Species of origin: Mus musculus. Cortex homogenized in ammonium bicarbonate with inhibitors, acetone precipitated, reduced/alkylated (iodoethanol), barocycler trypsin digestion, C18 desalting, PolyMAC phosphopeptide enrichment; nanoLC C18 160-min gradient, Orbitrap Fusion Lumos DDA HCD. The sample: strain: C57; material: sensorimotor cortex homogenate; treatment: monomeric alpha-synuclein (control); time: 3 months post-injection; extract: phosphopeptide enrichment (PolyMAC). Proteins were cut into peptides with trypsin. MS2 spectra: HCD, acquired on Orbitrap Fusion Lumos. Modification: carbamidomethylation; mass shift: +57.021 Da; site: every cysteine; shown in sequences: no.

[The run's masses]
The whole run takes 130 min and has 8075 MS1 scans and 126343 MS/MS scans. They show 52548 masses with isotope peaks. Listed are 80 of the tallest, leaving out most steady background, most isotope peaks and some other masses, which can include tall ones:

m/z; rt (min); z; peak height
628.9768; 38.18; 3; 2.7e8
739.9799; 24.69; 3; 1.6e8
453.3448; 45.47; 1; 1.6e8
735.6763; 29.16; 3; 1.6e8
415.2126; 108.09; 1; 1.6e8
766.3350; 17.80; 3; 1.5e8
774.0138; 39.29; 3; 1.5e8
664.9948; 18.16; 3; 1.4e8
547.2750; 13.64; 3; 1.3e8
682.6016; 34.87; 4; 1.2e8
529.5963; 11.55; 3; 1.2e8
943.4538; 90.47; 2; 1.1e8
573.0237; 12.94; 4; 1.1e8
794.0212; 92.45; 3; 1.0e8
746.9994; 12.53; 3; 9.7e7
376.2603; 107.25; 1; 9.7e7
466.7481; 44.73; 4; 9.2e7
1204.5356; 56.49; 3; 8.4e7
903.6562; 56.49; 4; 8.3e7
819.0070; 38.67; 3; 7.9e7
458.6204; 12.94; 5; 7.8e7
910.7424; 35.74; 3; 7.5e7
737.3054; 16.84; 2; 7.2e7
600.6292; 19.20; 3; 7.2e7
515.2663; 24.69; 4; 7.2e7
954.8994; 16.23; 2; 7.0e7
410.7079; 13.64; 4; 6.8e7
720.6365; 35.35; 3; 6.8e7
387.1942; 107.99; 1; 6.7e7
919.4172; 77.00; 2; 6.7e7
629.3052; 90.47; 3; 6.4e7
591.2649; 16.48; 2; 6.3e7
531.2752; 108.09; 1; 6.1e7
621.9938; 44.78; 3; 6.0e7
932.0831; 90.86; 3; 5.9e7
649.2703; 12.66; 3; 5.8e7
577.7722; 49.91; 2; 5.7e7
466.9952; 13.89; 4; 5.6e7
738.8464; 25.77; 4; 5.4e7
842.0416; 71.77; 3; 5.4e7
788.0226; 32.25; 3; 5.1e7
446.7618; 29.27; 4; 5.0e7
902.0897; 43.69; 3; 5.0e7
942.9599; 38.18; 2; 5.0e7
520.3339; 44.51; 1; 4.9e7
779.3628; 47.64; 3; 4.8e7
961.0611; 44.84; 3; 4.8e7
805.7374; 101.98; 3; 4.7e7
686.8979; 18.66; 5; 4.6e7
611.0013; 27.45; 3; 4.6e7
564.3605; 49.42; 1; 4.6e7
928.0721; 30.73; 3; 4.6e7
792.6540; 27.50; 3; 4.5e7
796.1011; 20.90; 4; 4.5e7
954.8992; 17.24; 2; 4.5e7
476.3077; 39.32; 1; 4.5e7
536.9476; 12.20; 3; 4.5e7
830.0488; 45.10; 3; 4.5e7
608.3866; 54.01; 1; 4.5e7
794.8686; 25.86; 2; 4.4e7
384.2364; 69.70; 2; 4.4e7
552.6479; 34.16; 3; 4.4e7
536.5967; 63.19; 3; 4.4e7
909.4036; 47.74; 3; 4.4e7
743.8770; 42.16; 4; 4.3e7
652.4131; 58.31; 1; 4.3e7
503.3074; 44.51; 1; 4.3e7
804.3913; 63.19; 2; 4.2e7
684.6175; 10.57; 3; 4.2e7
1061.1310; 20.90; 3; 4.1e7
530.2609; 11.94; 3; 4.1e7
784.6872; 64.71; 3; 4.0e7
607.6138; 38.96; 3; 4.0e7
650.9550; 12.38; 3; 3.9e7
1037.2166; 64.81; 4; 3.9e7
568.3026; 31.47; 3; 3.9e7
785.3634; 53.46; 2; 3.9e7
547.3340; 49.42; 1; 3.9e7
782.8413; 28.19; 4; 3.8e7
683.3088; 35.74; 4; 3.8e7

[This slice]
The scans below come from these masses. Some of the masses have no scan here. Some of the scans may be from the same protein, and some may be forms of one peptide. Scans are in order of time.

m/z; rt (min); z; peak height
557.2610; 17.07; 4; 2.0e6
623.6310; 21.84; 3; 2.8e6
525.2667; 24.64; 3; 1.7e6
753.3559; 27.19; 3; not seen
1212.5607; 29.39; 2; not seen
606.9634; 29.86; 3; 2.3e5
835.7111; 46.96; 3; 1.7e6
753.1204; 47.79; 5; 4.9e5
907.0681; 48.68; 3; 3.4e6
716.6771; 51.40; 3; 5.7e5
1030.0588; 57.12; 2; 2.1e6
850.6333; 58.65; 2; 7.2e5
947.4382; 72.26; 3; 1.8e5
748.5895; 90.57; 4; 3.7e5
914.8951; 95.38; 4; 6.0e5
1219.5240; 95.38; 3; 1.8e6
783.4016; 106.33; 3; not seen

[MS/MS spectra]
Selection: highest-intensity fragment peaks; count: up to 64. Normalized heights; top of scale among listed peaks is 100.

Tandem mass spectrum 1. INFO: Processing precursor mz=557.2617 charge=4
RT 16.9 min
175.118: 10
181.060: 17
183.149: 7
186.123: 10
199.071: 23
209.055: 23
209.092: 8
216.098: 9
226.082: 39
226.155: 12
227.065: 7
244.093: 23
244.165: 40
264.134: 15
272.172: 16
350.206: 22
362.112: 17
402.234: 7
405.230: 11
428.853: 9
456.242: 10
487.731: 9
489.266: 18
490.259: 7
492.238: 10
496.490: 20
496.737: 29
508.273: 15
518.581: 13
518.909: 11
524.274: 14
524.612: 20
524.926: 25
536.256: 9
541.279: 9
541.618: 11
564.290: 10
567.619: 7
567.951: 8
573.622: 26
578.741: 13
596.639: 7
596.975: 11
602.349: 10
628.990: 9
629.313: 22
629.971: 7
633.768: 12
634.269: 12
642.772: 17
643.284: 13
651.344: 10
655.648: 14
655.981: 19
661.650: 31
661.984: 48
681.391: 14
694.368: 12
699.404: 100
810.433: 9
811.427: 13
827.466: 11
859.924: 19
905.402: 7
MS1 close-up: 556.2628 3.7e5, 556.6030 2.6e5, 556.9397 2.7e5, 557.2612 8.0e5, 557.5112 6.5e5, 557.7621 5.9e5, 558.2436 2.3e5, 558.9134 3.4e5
Call: ENPPS[+79.9663]PHSNSSGKQPLSGTPK (prob. 0.80)
Source protein: Swi5-dependent recombination DNA repair protein 1 homolog (Sfr1, Q8BP27), if the peptide is right
Peak labels: a2 at 216.098, b2-H2O at 226.082, y2-H2O at 226.155, b2-NH3 at 227.065, b2 at 244.093, y2 at 244.165, y7^2+ at 350.206, int. PPS[+79.9663] at 362.112, y4 at 402.234, y8-H2O^2+ at 405.230, int. PLSGT at 456.242, y5 at 489.266, y19^4+ at 496.490, y19^4+ iso1 at 496.737, y16^3+ at 541.279, y16^3+ iso1 at 541.618, y6 at 602.349, y19^3+ at 661.650, y19^3+ iso1 at 661.984, y7-H2O at 681.391, y14^2+ at 694.368, y7 at 699.404, y8-NH3 at 810.433, y16^2+ at 811.427, y8 at 827.466

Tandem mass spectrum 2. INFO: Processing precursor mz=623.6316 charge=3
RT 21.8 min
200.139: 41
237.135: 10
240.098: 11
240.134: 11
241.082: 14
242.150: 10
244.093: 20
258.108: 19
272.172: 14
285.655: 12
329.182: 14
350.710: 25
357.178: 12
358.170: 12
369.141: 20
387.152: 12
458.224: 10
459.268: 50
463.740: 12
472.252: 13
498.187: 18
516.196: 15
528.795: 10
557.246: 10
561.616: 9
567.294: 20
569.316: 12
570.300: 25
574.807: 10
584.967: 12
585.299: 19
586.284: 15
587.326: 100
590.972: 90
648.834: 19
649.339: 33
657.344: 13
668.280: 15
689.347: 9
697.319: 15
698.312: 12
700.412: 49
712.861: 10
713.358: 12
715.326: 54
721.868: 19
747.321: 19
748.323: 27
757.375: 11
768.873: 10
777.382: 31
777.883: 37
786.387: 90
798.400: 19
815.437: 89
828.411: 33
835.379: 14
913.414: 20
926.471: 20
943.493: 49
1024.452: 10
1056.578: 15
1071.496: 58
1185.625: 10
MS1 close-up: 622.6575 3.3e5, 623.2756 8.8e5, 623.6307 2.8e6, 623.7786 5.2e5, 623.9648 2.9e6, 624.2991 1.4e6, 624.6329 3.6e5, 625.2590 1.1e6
Call: AKEEQELQDIQSRS[+79.9663]K (prob. 0.80); alternatively AKEEQELQDIQS[+79.9663]RSK (prob. 0.15)
Positional isomers that this scan does not fully resolve.
Source protein: Neuronal membrane glycoprotein M6-b (Gpm6b, P35803)
Peak labels for the first candidate: b2 at 200.139, int. EQ-H2O at 240.098, int. LQ at 242.150, int. QD at 244.093, int. EQ at 258.108, b3 at 329.182, y6-H3PO4^2+ at 350.710, int. LQD at 357.178, b6^2+ at 358.170, int. EEQ-H2O at 369.141, int. EEQ at 387.152, b4 at 458.224, y4-H3PO4 at 459.268, y8-H3PO4^2+ at 472.252, int. EEQE at 516.196, y9-H3PO4^2+ at 528.795, y4 at 557.246, b5 at 586.284, y5-H3PO4 at 587.326, prec-H3PO4^3+ at 590.972, y11-H3PO4^2+ at 657.344, y5-NH3 at 668.280, b6-H2O at 697.319, y6-H3PO4 at 700.412, b6 at 715.326, y12-H3PO4^2+ at 721.868, y13-H3PO4^2+ at 786.387, y7-H3PO4 at 815.437, b7 at 828.411, y13^2+ at 835.379, y7 at 913.414, y8-H3PO4 at 943.493, y8-NH3 at 1024.452, y9-H3PO4 at 1056.578, b9 at 1071.496, y10-H3PO4 at 1185.625

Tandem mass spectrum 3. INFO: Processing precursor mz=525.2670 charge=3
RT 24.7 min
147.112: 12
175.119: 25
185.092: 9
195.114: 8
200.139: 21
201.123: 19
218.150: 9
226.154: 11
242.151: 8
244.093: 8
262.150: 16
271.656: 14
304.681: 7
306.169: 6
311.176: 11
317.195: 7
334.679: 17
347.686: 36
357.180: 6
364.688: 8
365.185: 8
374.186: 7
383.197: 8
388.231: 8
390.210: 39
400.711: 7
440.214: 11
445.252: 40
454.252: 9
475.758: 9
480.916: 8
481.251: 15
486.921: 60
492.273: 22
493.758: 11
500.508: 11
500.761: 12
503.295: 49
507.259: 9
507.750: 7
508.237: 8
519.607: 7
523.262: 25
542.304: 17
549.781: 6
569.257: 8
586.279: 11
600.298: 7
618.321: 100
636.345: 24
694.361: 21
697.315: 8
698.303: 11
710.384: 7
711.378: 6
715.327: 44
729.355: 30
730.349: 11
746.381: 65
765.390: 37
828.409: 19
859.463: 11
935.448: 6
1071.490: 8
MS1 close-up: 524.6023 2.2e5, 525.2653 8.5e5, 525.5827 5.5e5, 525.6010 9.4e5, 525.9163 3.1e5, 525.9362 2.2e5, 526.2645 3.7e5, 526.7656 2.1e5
Call: AKEEQELQDIQSR (prob. 0.99)
Source protein: Neuronal membrane glycoprotein M6-b (Gpm6b, P35803)
Peak labels: y1 at 175.119, b2 at 200.139, int. LQ at 242.151, int. QD at 244.093, y2 at 262.150, b3-H2O at 311.176, int. LQD at 357.180, y6-H2O^2+ at 364.688, y6-NH3^2+ at 365.185, y3 at 390.210, b4-H2O at 440.214, y4 at 503.295, y9-H2O^2+ at 549.781, b5-NH3 at 569.257, b5 at 586.279, y5 at 618.321, b6-H2O at 697.315, b6-NH3 at 698.303, b6 at 715.327, y6-NH3 at 729.355, y6 at 746.381, b7 at 828.409, y7 at 859.463, b9 at 1071.490

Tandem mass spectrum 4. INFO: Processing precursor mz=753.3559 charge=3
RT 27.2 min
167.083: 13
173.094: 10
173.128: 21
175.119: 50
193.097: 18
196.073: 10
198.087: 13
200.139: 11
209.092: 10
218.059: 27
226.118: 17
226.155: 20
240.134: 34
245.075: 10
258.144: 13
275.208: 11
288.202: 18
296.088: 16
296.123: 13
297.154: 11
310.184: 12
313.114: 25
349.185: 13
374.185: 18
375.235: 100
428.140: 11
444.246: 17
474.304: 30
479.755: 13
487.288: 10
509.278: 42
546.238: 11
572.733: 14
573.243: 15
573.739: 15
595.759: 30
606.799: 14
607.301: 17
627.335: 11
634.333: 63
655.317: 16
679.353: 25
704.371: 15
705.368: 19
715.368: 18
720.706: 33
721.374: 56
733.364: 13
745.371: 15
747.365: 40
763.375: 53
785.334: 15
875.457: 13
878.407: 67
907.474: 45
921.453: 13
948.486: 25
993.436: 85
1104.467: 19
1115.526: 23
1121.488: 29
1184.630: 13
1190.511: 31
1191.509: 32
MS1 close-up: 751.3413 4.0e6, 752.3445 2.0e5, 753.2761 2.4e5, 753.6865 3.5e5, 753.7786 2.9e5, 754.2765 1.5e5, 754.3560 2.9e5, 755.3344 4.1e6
Call: RPDAPAASLS[+79.9663]PPAAEPGHSGHR (prob. 0.55); alternatively RPDAPAAS[+79.9663]LSPPAAEPGHSGHR (prob. 0.35)
Positional isomers that this scan does not fully resolve.
Source protein: Smad nuclear-interacting protein 1 (Snip1, Q8BIZ6)
Peak labels for the first candidate: y1 at 175.119, y5^2+ at 297.154, y7^2+ at 374.185, y12^2+ at 606.799, y12^2+ iso1 at 607.301, b7 at 679.353, prec-H3PO4^3+ at 720.706, y7 at 747.365, b10-H3PO4 at 948.486, y11 at 1115.526

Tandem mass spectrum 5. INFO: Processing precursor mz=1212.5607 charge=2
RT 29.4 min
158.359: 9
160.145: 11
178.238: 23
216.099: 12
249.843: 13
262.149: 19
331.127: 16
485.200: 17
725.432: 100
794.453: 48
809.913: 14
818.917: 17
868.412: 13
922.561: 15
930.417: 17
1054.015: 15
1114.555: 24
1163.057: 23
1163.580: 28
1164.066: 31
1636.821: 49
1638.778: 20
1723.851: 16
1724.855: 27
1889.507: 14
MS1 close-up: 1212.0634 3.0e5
Call: SQDATVSPGSEQSEKS[+79.9663]PGPIVSR isolated at M+1 (prob. 0.90)
Source protein: Zinc finger C3HC-type protein 1 (Zc3hc1, Q80YV2)
Peak labels: b2 at 216.099, y2 at 262.149, b3 at 331.127, b5-H2O at 485.200, y7 at 725.432, y8-H3PO4 at 794.453, y16-H3PO4^2+ at 818.917, y9-H3PO4 at 922.561, b10 at 930.417, prec-H3PO4^2+ at 1163.057, y16-H3PO4 at 1636.821, y17-H3PO4 at 1723.851, y17-H3PO4 iso1 at 1724.855

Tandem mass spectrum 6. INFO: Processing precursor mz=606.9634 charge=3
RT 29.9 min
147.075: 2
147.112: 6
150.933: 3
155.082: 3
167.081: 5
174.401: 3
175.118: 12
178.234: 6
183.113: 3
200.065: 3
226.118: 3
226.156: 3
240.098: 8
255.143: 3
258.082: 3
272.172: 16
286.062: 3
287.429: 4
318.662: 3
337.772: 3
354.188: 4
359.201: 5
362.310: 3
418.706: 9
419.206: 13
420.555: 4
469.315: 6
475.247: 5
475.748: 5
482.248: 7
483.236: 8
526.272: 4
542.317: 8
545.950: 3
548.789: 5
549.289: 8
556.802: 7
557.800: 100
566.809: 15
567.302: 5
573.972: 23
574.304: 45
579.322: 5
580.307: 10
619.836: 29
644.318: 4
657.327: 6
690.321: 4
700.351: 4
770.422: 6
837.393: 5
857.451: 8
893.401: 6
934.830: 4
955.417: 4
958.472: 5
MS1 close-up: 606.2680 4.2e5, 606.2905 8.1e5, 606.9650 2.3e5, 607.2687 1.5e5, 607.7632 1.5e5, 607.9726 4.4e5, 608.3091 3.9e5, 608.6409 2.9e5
Call: no confident match

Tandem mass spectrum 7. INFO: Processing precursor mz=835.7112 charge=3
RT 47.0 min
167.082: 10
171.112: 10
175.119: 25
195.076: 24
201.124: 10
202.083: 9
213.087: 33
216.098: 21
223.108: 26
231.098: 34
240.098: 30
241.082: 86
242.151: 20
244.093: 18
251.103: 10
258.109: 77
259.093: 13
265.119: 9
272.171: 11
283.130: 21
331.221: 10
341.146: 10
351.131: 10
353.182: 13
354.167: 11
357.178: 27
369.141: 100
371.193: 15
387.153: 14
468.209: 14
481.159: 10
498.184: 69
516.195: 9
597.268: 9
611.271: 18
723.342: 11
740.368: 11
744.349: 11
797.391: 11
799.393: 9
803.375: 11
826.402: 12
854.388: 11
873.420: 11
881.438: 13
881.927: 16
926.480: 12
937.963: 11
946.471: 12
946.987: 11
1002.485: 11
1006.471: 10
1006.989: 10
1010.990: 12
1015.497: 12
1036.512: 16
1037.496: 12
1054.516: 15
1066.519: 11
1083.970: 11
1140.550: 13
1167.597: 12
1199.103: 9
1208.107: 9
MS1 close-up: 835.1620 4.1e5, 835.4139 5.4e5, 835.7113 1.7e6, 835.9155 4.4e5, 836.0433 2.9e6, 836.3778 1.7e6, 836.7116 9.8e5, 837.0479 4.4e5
Call: EEQELQDIQS[+79.9663]RSKEQLNSYT (prob. 0.35); alternatively EEQELQDIQSRS[+79.9663]KEQLNSYT (prob. 0.30); alternatively EEQELQDIQSRSKEQLNS[+79.9663]YT (prob. 0.25)
Positional isomers that this scan does not fully resolve.
Source protein: Neuronal membrane glycoprotein M6-b (Gpm6b, P35803)
Peak labels for the first candidate: a2 at 231.098, b2-H2O at 241.082, b2 at 259.093, y2-H2O at 265.119, y2 at 283.130, int. QEL-H2O at 353.182, int. LQD at 357.178, b3-H2O at 369.141, int. QEL at 371.193, b3 at 387.153, b4-H2O at 498.184, b4 at 516.195, b5-H2O at 611.271, y7 at 854.388

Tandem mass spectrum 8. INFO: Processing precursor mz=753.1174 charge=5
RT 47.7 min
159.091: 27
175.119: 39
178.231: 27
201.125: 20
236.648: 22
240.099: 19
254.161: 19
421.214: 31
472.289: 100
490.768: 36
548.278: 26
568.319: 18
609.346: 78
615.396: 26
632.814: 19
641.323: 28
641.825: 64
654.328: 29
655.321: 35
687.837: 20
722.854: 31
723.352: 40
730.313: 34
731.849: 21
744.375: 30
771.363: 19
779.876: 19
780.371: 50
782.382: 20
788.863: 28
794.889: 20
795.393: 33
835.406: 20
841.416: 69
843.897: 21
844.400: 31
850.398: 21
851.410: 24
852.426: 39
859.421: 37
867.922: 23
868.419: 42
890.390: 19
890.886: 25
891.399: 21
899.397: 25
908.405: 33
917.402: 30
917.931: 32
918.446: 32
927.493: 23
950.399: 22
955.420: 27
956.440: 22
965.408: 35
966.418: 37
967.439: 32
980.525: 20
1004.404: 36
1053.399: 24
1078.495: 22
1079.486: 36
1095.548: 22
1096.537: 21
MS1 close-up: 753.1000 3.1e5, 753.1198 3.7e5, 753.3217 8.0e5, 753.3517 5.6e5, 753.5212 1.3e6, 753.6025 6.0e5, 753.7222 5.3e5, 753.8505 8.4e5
Call: IGHHSTSDDS[+79.9663]SAYRS[+79.9663]VDEVNYWDKQDHPISR (prob. 0.15); alternatively IGHHSTSDDS[+79.9663]S[+79.9663]AYRSVDEVNYWDKQDHPISR (prob. 0.15); alternatively IGHHSTSDDSS[+79.9663]AYRS[+79.9663]VDEVNYWDKQDHPISR (prob. 0.15); alternatively IGHHSTSDDS[+79.9663]SAY[+79.9663]RSVDEVNYWDKQDHPISR (prob. 0.05)
Positional isomers that this scan does not fully resolve.
Source protein: 2-oxoisovalerate dehydrogenase subunit alpha, mitochondrial (Bckdha, P50136), if the peptide is right
Peak labels for the first candidate: imm. W at 159.091, y1 at 175.119, y4^2+ at 236.648, y4 at 472.289, y8^2+ at 490.768, y9^2+ at 548.278, y5 at 609.346, y10-NH3^2+ at 632.814, y10^2+ at 641.323, y11^2+ at 722.854, y11^2+ iso1 at 723.352, y12-NH3^2+ at 771.363, y12^2+ at 779.876, y7-NH3 at 835.406, y7 at 852.426, b9 at 950.399, y8 at 980.525, y9 at 1095.548

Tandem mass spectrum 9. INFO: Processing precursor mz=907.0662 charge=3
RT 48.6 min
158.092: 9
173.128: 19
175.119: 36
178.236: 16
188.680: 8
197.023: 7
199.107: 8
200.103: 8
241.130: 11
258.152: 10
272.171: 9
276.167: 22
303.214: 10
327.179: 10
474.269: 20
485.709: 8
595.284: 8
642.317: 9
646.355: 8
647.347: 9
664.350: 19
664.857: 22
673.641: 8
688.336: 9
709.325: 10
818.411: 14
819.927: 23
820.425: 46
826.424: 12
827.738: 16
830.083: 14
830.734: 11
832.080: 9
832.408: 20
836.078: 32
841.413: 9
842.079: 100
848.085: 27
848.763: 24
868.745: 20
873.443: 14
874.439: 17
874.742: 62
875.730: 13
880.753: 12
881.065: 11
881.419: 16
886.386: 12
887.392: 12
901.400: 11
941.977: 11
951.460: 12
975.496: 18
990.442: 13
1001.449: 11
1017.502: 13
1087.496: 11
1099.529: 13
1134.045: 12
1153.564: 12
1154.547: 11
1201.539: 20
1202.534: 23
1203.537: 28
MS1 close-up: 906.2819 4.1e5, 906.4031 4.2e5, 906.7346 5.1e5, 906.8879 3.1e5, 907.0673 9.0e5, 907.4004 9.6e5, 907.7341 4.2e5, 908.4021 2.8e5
Call: TRS[+79.9663]WESSS[+79.9663]PVDRPELEAASPTTR (prob. 0.50); alternatively TRS[+79.9663]WES[+79.9663]SSPVDRPELEAASPTTR (prob. 0.10); alternatively TRS[+79.9663]WESS[+79.9663]SPVDRPELEAASPTTR (prob. 0.05); alternatively TRSWES[+79.9663]SS[+79.9663]PVDRPELEAASPTTR (prob. 0.05)
Positional isomers that this scan does not fully resolve.
Source protein: Zinc finger C3HC-type protein 1 (Zc3hc1, Q80YV2), if the peptide is right
Peak labels for the first candidate: y1-NH3 at 158.092, y1 at 175.119, b2-NH3 at 241.130, b2 at 258.152, y2 at 276.167, b3-H3PO4 at 327.179, y4 at 474.269, y12^2+ at 664.350, y12^2+ iso1 at 664.857, y15^2+ at 819.927, y8 at 832.408, prec-NH3^3+ at 901.400, y18^2+ at 990.442, y11-H2O at 1153.564, y11-NH3 at 1154.547

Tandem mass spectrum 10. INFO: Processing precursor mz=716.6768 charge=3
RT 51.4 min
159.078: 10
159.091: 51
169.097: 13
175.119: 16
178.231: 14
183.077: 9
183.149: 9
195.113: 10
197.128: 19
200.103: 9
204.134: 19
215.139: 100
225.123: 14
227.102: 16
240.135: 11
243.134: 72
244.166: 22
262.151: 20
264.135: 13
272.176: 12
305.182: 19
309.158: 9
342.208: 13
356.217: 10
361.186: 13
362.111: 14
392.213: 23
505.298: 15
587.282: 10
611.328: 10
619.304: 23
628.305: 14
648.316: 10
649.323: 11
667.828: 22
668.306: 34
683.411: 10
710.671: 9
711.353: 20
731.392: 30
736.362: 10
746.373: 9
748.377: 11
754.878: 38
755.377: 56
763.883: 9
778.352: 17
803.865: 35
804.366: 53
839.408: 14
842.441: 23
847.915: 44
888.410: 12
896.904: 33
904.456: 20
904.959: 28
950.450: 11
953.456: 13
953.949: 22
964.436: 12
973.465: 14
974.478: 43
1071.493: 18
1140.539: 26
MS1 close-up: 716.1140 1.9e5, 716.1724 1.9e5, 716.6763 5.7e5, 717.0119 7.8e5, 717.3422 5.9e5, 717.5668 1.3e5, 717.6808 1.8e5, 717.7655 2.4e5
Call: ELLWSAEHRS[+79.9663]QPELSTGK (prob. 0.95); alternatively ELLWS[+79.9663]AEHRSQPELSTGK (prob. 0.05)
Positional isomers that this scan does not fully resolve.
Source protein: PEX5-related protein (Pex5l, Q8C437)
Peak labels for the first candidate: int. SA at 159.078, imm. W at 159.091, y2 at 204.134, a2 at 215.139, b2-H2O at 225.123, int. PE at 227.102, b2 at 243.134, y3 at 305.182, y6-NH3^2+ at 309.158, b3 at 356.217, y4 at 392.213, y5 at 505.298, prec-H2O^3+ at 710.671, y13-H3PO4^2+ at 711.353, y7 at 731.392, y14-H3PO4^2+ at 754.878, y14-H3PO4^2+ iso1 at 755.377, y14^2+ at 803.865, y14^2+ iso1 at 804.366, y15-H3PO4^2+ at 847.915, y15^2+ at 896.904, y16-H3PO4^2+ at 904.456, y16-H3PO4^2+ iso1 at 904.959, b16-NH3^2+ at 964.436

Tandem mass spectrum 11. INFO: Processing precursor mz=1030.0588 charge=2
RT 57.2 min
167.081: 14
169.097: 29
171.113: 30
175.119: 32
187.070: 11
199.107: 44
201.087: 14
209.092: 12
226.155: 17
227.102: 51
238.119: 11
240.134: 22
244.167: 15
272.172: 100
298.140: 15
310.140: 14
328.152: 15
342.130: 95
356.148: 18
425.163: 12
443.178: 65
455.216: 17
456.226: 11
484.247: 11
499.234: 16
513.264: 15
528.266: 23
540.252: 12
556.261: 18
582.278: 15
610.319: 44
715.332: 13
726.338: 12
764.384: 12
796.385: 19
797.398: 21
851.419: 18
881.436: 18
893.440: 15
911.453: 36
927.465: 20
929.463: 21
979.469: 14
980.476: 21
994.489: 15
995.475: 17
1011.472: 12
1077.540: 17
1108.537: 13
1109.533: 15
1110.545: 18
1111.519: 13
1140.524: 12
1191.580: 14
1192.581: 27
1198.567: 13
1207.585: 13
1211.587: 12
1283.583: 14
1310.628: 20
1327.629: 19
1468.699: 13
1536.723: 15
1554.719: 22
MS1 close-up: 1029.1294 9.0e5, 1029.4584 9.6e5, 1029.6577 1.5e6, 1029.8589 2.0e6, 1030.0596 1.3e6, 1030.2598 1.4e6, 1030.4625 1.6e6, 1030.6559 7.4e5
Call: DPAAAPATGNKNAHLVSLRR (prob. 0.50)
Source protein: 2-oxoglutarate dehydrogenase-like, mitochondrial (Ogdhl, E9Q7L0), if the peptide is right
Peak labels: y1 at 175.119, b11 at 994.489, b12 at 1108.537, b12 iso1 at 1109.533, b12 iso2 at 1110.545

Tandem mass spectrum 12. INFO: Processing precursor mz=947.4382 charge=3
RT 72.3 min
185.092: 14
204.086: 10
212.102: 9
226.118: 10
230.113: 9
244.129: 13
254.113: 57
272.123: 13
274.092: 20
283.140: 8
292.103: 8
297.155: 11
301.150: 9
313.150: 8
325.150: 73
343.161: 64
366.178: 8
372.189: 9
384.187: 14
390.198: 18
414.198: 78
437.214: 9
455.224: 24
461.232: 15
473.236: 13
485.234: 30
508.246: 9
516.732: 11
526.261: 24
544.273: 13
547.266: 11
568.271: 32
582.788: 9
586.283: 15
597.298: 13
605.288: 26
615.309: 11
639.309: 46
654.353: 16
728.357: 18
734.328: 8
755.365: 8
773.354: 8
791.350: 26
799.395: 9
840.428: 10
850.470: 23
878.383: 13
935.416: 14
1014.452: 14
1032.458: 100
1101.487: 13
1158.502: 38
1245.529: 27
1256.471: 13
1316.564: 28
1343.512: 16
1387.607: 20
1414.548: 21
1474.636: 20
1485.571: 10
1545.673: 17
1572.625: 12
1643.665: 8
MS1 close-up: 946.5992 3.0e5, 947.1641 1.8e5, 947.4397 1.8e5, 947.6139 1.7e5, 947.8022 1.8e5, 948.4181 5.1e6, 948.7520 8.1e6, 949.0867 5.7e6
Call: VNEAAPEKPQEDSGTAGGISSTS[+79.9663]ASVNR isolated at M+1 (prob. 0.10); alternatively VNEAAPEKPQEDSGTAGGISSTSAS[+79.9663]VNR isolated at M+1 (prob. 0.10); alternatively VNEAAPEKPQEDSGTAGGISS[+79.9663]TSASVNR isolated at M+1 (prob. 0.05)
Positional isomers that this scan does not fully resolve.
Source protein: E3 ubiquitin-protein ligase UBR4 (Ubr4, A2AN08), if the peptide is right
Peak labels for the first candidate: int. GTA-H2O at 212.102, int. GTA at 230.113, int. EAA-H2O at 254.113, int. EAA at 272.123, int. SVN-H2O at 283.140, int. SVN at 301.150, b3-H2O at 325.150, b3 at 343.161, int. ASVN at 372.189, b4 at 414.198, b5 at 485.234, b11^2+ at 597.298, y6-H3PO4 at 615.309, y10 at 1101.487, y11 at 1158.502, y14 at 1387.607

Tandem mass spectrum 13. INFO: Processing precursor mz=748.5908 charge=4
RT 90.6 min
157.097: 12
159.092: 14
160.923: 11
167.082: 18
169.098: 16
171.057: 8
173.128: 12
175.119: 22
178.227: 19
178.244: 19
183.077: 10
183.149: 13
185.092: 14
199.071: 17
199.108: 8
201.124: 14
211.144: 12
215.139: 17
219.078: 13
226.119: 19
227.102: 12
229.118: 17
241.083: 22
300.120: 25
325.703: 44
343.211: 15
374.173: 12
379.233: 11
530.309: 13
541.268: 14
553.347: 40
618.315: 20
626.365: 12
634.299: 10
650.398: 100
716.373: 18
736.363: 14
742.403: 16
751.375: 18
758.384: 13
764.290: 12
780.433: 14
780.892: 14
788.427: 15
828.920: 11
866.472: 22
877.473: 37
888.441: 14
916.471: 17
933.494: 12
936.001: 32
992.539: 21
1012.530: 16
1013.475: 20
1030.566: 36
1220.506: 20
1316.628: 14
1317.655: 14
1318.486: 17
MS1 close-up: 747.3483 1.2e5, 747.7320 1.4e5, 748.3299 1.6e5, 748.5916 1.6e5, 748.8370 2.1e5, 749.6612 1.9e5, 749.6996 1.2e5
Call: KTSFDQDS[+79.9663]DVDIFPSDFTSEPPALPR (prob. 0.35); alternatively KTS[+79.9663]FDQDSDVDIFPSDFTSEPPALPR (prob. 0.30); alternatively KT[+79.9663]SFDQDSDVDIFPSDFTSEPPALPR (prob. 0.20)
Positional isomers that this scan does not fully resolve.
Source protein: DNA topoisomerase 2-beta (Top2b, Q64511)
Peak labels for the first candidate: b3^2+ at 159.092, y1 at 175.119, int. PSD at 300.120, y6^2+ at 325.703, int. PPAL at 379.233, y5 at 553.347, y6 at 650.398, y14^2+ at 780.892, y15-NH3^2+ at 828.920, y8 at 866.472, b11-H3PO4 at 1220.506, b11 at 1318.486

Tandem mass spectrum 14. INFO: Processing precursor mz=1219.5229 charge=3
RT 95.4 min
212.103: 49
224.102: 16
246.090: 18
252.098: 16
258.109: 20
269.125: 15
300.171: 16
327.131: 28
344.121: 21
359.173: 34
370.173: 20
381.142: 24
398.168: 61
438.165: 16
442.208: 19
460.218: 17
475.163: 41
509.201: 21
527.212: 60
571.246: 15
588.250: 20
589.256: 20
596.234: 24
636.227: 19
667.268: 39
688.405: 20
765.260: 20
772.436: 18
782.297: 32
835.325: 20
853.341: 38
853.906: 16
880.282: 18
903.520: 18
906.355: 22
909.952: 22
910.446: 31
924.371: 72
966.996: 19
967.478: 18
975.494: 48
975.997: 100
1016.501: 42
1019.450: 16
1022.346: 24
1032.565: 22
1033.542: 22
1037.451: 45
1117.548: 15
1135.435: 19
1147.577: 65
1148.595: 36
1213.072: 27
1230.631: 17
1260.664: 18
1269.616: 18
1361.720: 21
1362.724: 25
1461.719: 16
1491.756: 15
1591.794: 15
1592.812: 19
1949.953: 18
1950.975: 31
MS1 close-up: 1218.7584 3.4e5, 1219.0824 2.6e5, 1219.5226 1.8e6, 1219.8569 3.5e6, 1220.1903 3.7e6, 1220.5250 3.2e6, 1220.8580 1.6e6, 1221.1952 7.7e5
Call: GAES[+79.9663]AES[+79.9663]ADAAIMNNDPNFTETIDESKKEWLI (prob. 0.99)
Source protein: Contactin-associated protein-like 2 (Cntnap2, Q9CPW0)
Peak labels: b3 at 258.109, b4-H3PO4 at 327.131, int. IMN at 359.173, b5-H3PO4 at 398.168, int. PNFT at 460.218, b6-H3PO4 at 527.212, int. PNFTE at 589.256, y5 at 688.405, b8-H3PO4 at 765.260, b9-H3PO4 at 880.282, y7 at 903.520, y16-NH3^2+ at 966.996, y16^2+ at 975.494, y16^2+ iso1 at 975.997, b11-H3PO4 at 1022.346, y8 at 1032.565, b12-H3PO4 at 1135.435, y9 at 1147.577, y10 at 1260.664, y11 at 1361.720, y11 iso1 at 1362.724, y13 at 1591.794, y16 at 1949.953

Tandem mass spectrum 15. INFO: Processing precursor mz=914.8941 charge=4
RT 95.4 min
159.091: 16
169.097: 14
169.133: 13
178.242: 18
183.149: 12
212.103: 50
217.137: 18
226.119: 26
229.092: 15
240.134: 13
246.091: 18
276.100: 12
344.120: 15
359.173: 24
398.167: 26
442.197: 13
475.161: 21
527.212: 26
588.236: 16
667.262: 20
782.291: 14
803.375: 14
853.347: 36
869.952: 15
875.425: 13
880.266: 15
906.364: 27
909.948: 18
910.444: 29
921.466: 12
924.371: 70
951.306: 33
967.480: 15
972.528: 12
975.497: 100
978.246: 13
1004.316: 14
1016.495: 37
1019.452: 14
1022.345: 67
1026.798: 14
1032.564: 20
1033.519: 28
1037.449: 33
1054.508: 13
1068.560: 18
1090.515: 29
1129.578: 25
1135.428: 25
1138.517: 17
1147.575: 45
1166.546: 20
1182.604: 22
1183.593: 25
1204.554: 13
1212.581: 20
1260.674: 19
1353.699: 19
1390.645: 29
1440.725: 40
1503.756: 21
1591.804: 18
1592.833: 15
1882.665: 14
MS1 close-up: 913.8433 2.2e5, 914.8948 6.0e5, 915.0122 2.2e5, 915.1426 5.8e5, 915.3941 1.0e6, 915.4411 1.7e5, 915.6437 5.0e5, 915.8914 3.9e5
Same neutral mass as scan 14, in a different charge state and at about the same time. The peaks in common include that scan's y8, y10, y13 and y16^2+.
Call: GAES[+79.9663]AES[+79.9663]ADAAIMNNDPNFTETIDESKKEWLI (prob. 0.90)
Source protein: Contactin-associated protein-like 2 (Cntnap2, Q9CPW0)
Peak labels: imm. W at 159.091, int. NND at 344.120, int. IMN at 359.173, b5-H3PO4 at 398.167, int. MNND at 475.161, b6-H3PO4 at 527.212, y14^2+ at 869.952, b9-H3PO4 at 880.266, b10-H3PO4 at 951.306, y16^2+ at 975.497, b9 at 978.246, b11-H3PO4 at 1022.345, y8 at 1032.564, y9-H2O at 1129.578, b12-H3PO4 at 1135.428, y19-NH3^2+ at 1138.517, y20^2+ at 1212.581, y10 at 1260.674, y13 at 1591.804

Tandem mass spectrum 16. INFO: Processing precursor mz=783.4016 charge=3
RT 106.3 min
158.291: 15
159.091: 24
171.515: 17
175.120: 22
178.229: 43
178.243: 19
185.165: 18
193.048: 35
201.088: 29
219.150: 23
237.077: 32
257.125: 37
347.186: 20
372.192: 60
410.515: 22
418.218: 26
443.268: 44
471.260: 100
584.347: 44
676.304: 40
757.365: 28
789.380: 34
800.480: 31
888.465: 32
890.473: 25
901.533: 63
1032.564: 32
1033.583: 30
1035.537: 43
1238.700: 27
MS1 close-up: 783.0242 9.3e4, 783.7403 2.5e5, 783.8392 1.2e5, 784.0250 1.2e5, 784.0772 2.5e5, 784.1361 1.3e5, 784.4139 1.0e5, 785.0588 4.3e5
Call: GAQVVACLSVNDVFVIEEWGR (prob. 0.90)
Source protein: Peroxiredoxin-5, mitochondrial (Prdx5, P99029)
Peak labels: imm. W at 159.091, y1 at 175.120, b3 at 257.125, y3 at 418.218, y5 at 676.304, y6 at 789.380, y7 at 888.465, y8 at 1035.537

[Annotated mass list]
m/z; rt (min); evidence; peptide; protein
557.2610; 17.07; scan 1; ENPPS[+79.9663]PHSNSSGKQPLSGTPK (uncertain); Sfr1, if the peptide is right
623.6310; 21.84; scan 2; AKEEQELQDIQSRS[+79.9663]K (site uncertain); Gpm6b
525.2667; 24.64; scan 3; AKEEQELQDIQSR; Gpm6b
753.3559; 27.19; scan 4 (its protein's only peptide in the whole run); RPDAPAASLS[+79.9663]PPAAEPGHSGHR (site uncertain); Snip1 (rests on one peptide)
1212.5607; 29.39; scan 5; SQDATVSPGSEQSEKS[+79.9663]PGPIVSR isolated at M+1; Zc3hc1
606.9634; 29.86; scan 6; unknown; -
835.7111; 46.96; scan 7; EEQELQDIQS[+79.9663]RSKEQLNSYT (site uncertain); Gpm6b
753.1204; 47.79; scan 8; IGHHSTSDDS[+79.9663]SAYRS[+79.9663]VDEVNYWDKQDHPISR (only a guess); Bckdha, if the peptide is right
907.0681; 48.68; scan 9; TRS[+79.9663]WESSS[+79.9663]PVDRPELEAASPTTR (uncertain); Zc3hc1, if the peptide is right
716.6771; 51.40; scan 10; ELLWSAEHRS[+79.9663]QPELSTGK (site uncertain); Pex5l
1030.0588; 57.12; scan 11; DPAAAPATGNKNAHLVSLRR (uncertain); Ogdhl, if the peptide is right
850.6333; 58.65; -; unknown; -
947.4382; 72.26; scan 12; VNEAAPEKPQEDSGTAGGISSTS[+79.9663]ASVNR isolated at M+1 (only a guess); Ubr4, if the peptide is right
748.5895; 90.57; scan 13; KTSFDQDS[+79.9663]DVDIFPSDFTSEPPALPR (site uncertain); Top2b
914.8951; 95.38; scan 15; GAES[+79.9663]AES[+79.9663]ADAAIMNNDPNFTETIDESKKEWLI; Cntnap2
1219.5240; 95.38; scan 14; GAES[+79.9663]AES[+79.9663]ADAAIMNNDPNFTETIDESKKEWLI; Cntnap2
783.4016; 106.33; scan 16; GAQVVACLSVNDVFVIEEWGR; Prdx5

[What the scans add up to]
- Scans 2, 3 and 7: 3 peptides of Neuronal membrane glycoprotein M6-b (Gpm6b, P35803). These scans cover residues 307-328 of its 328 residues.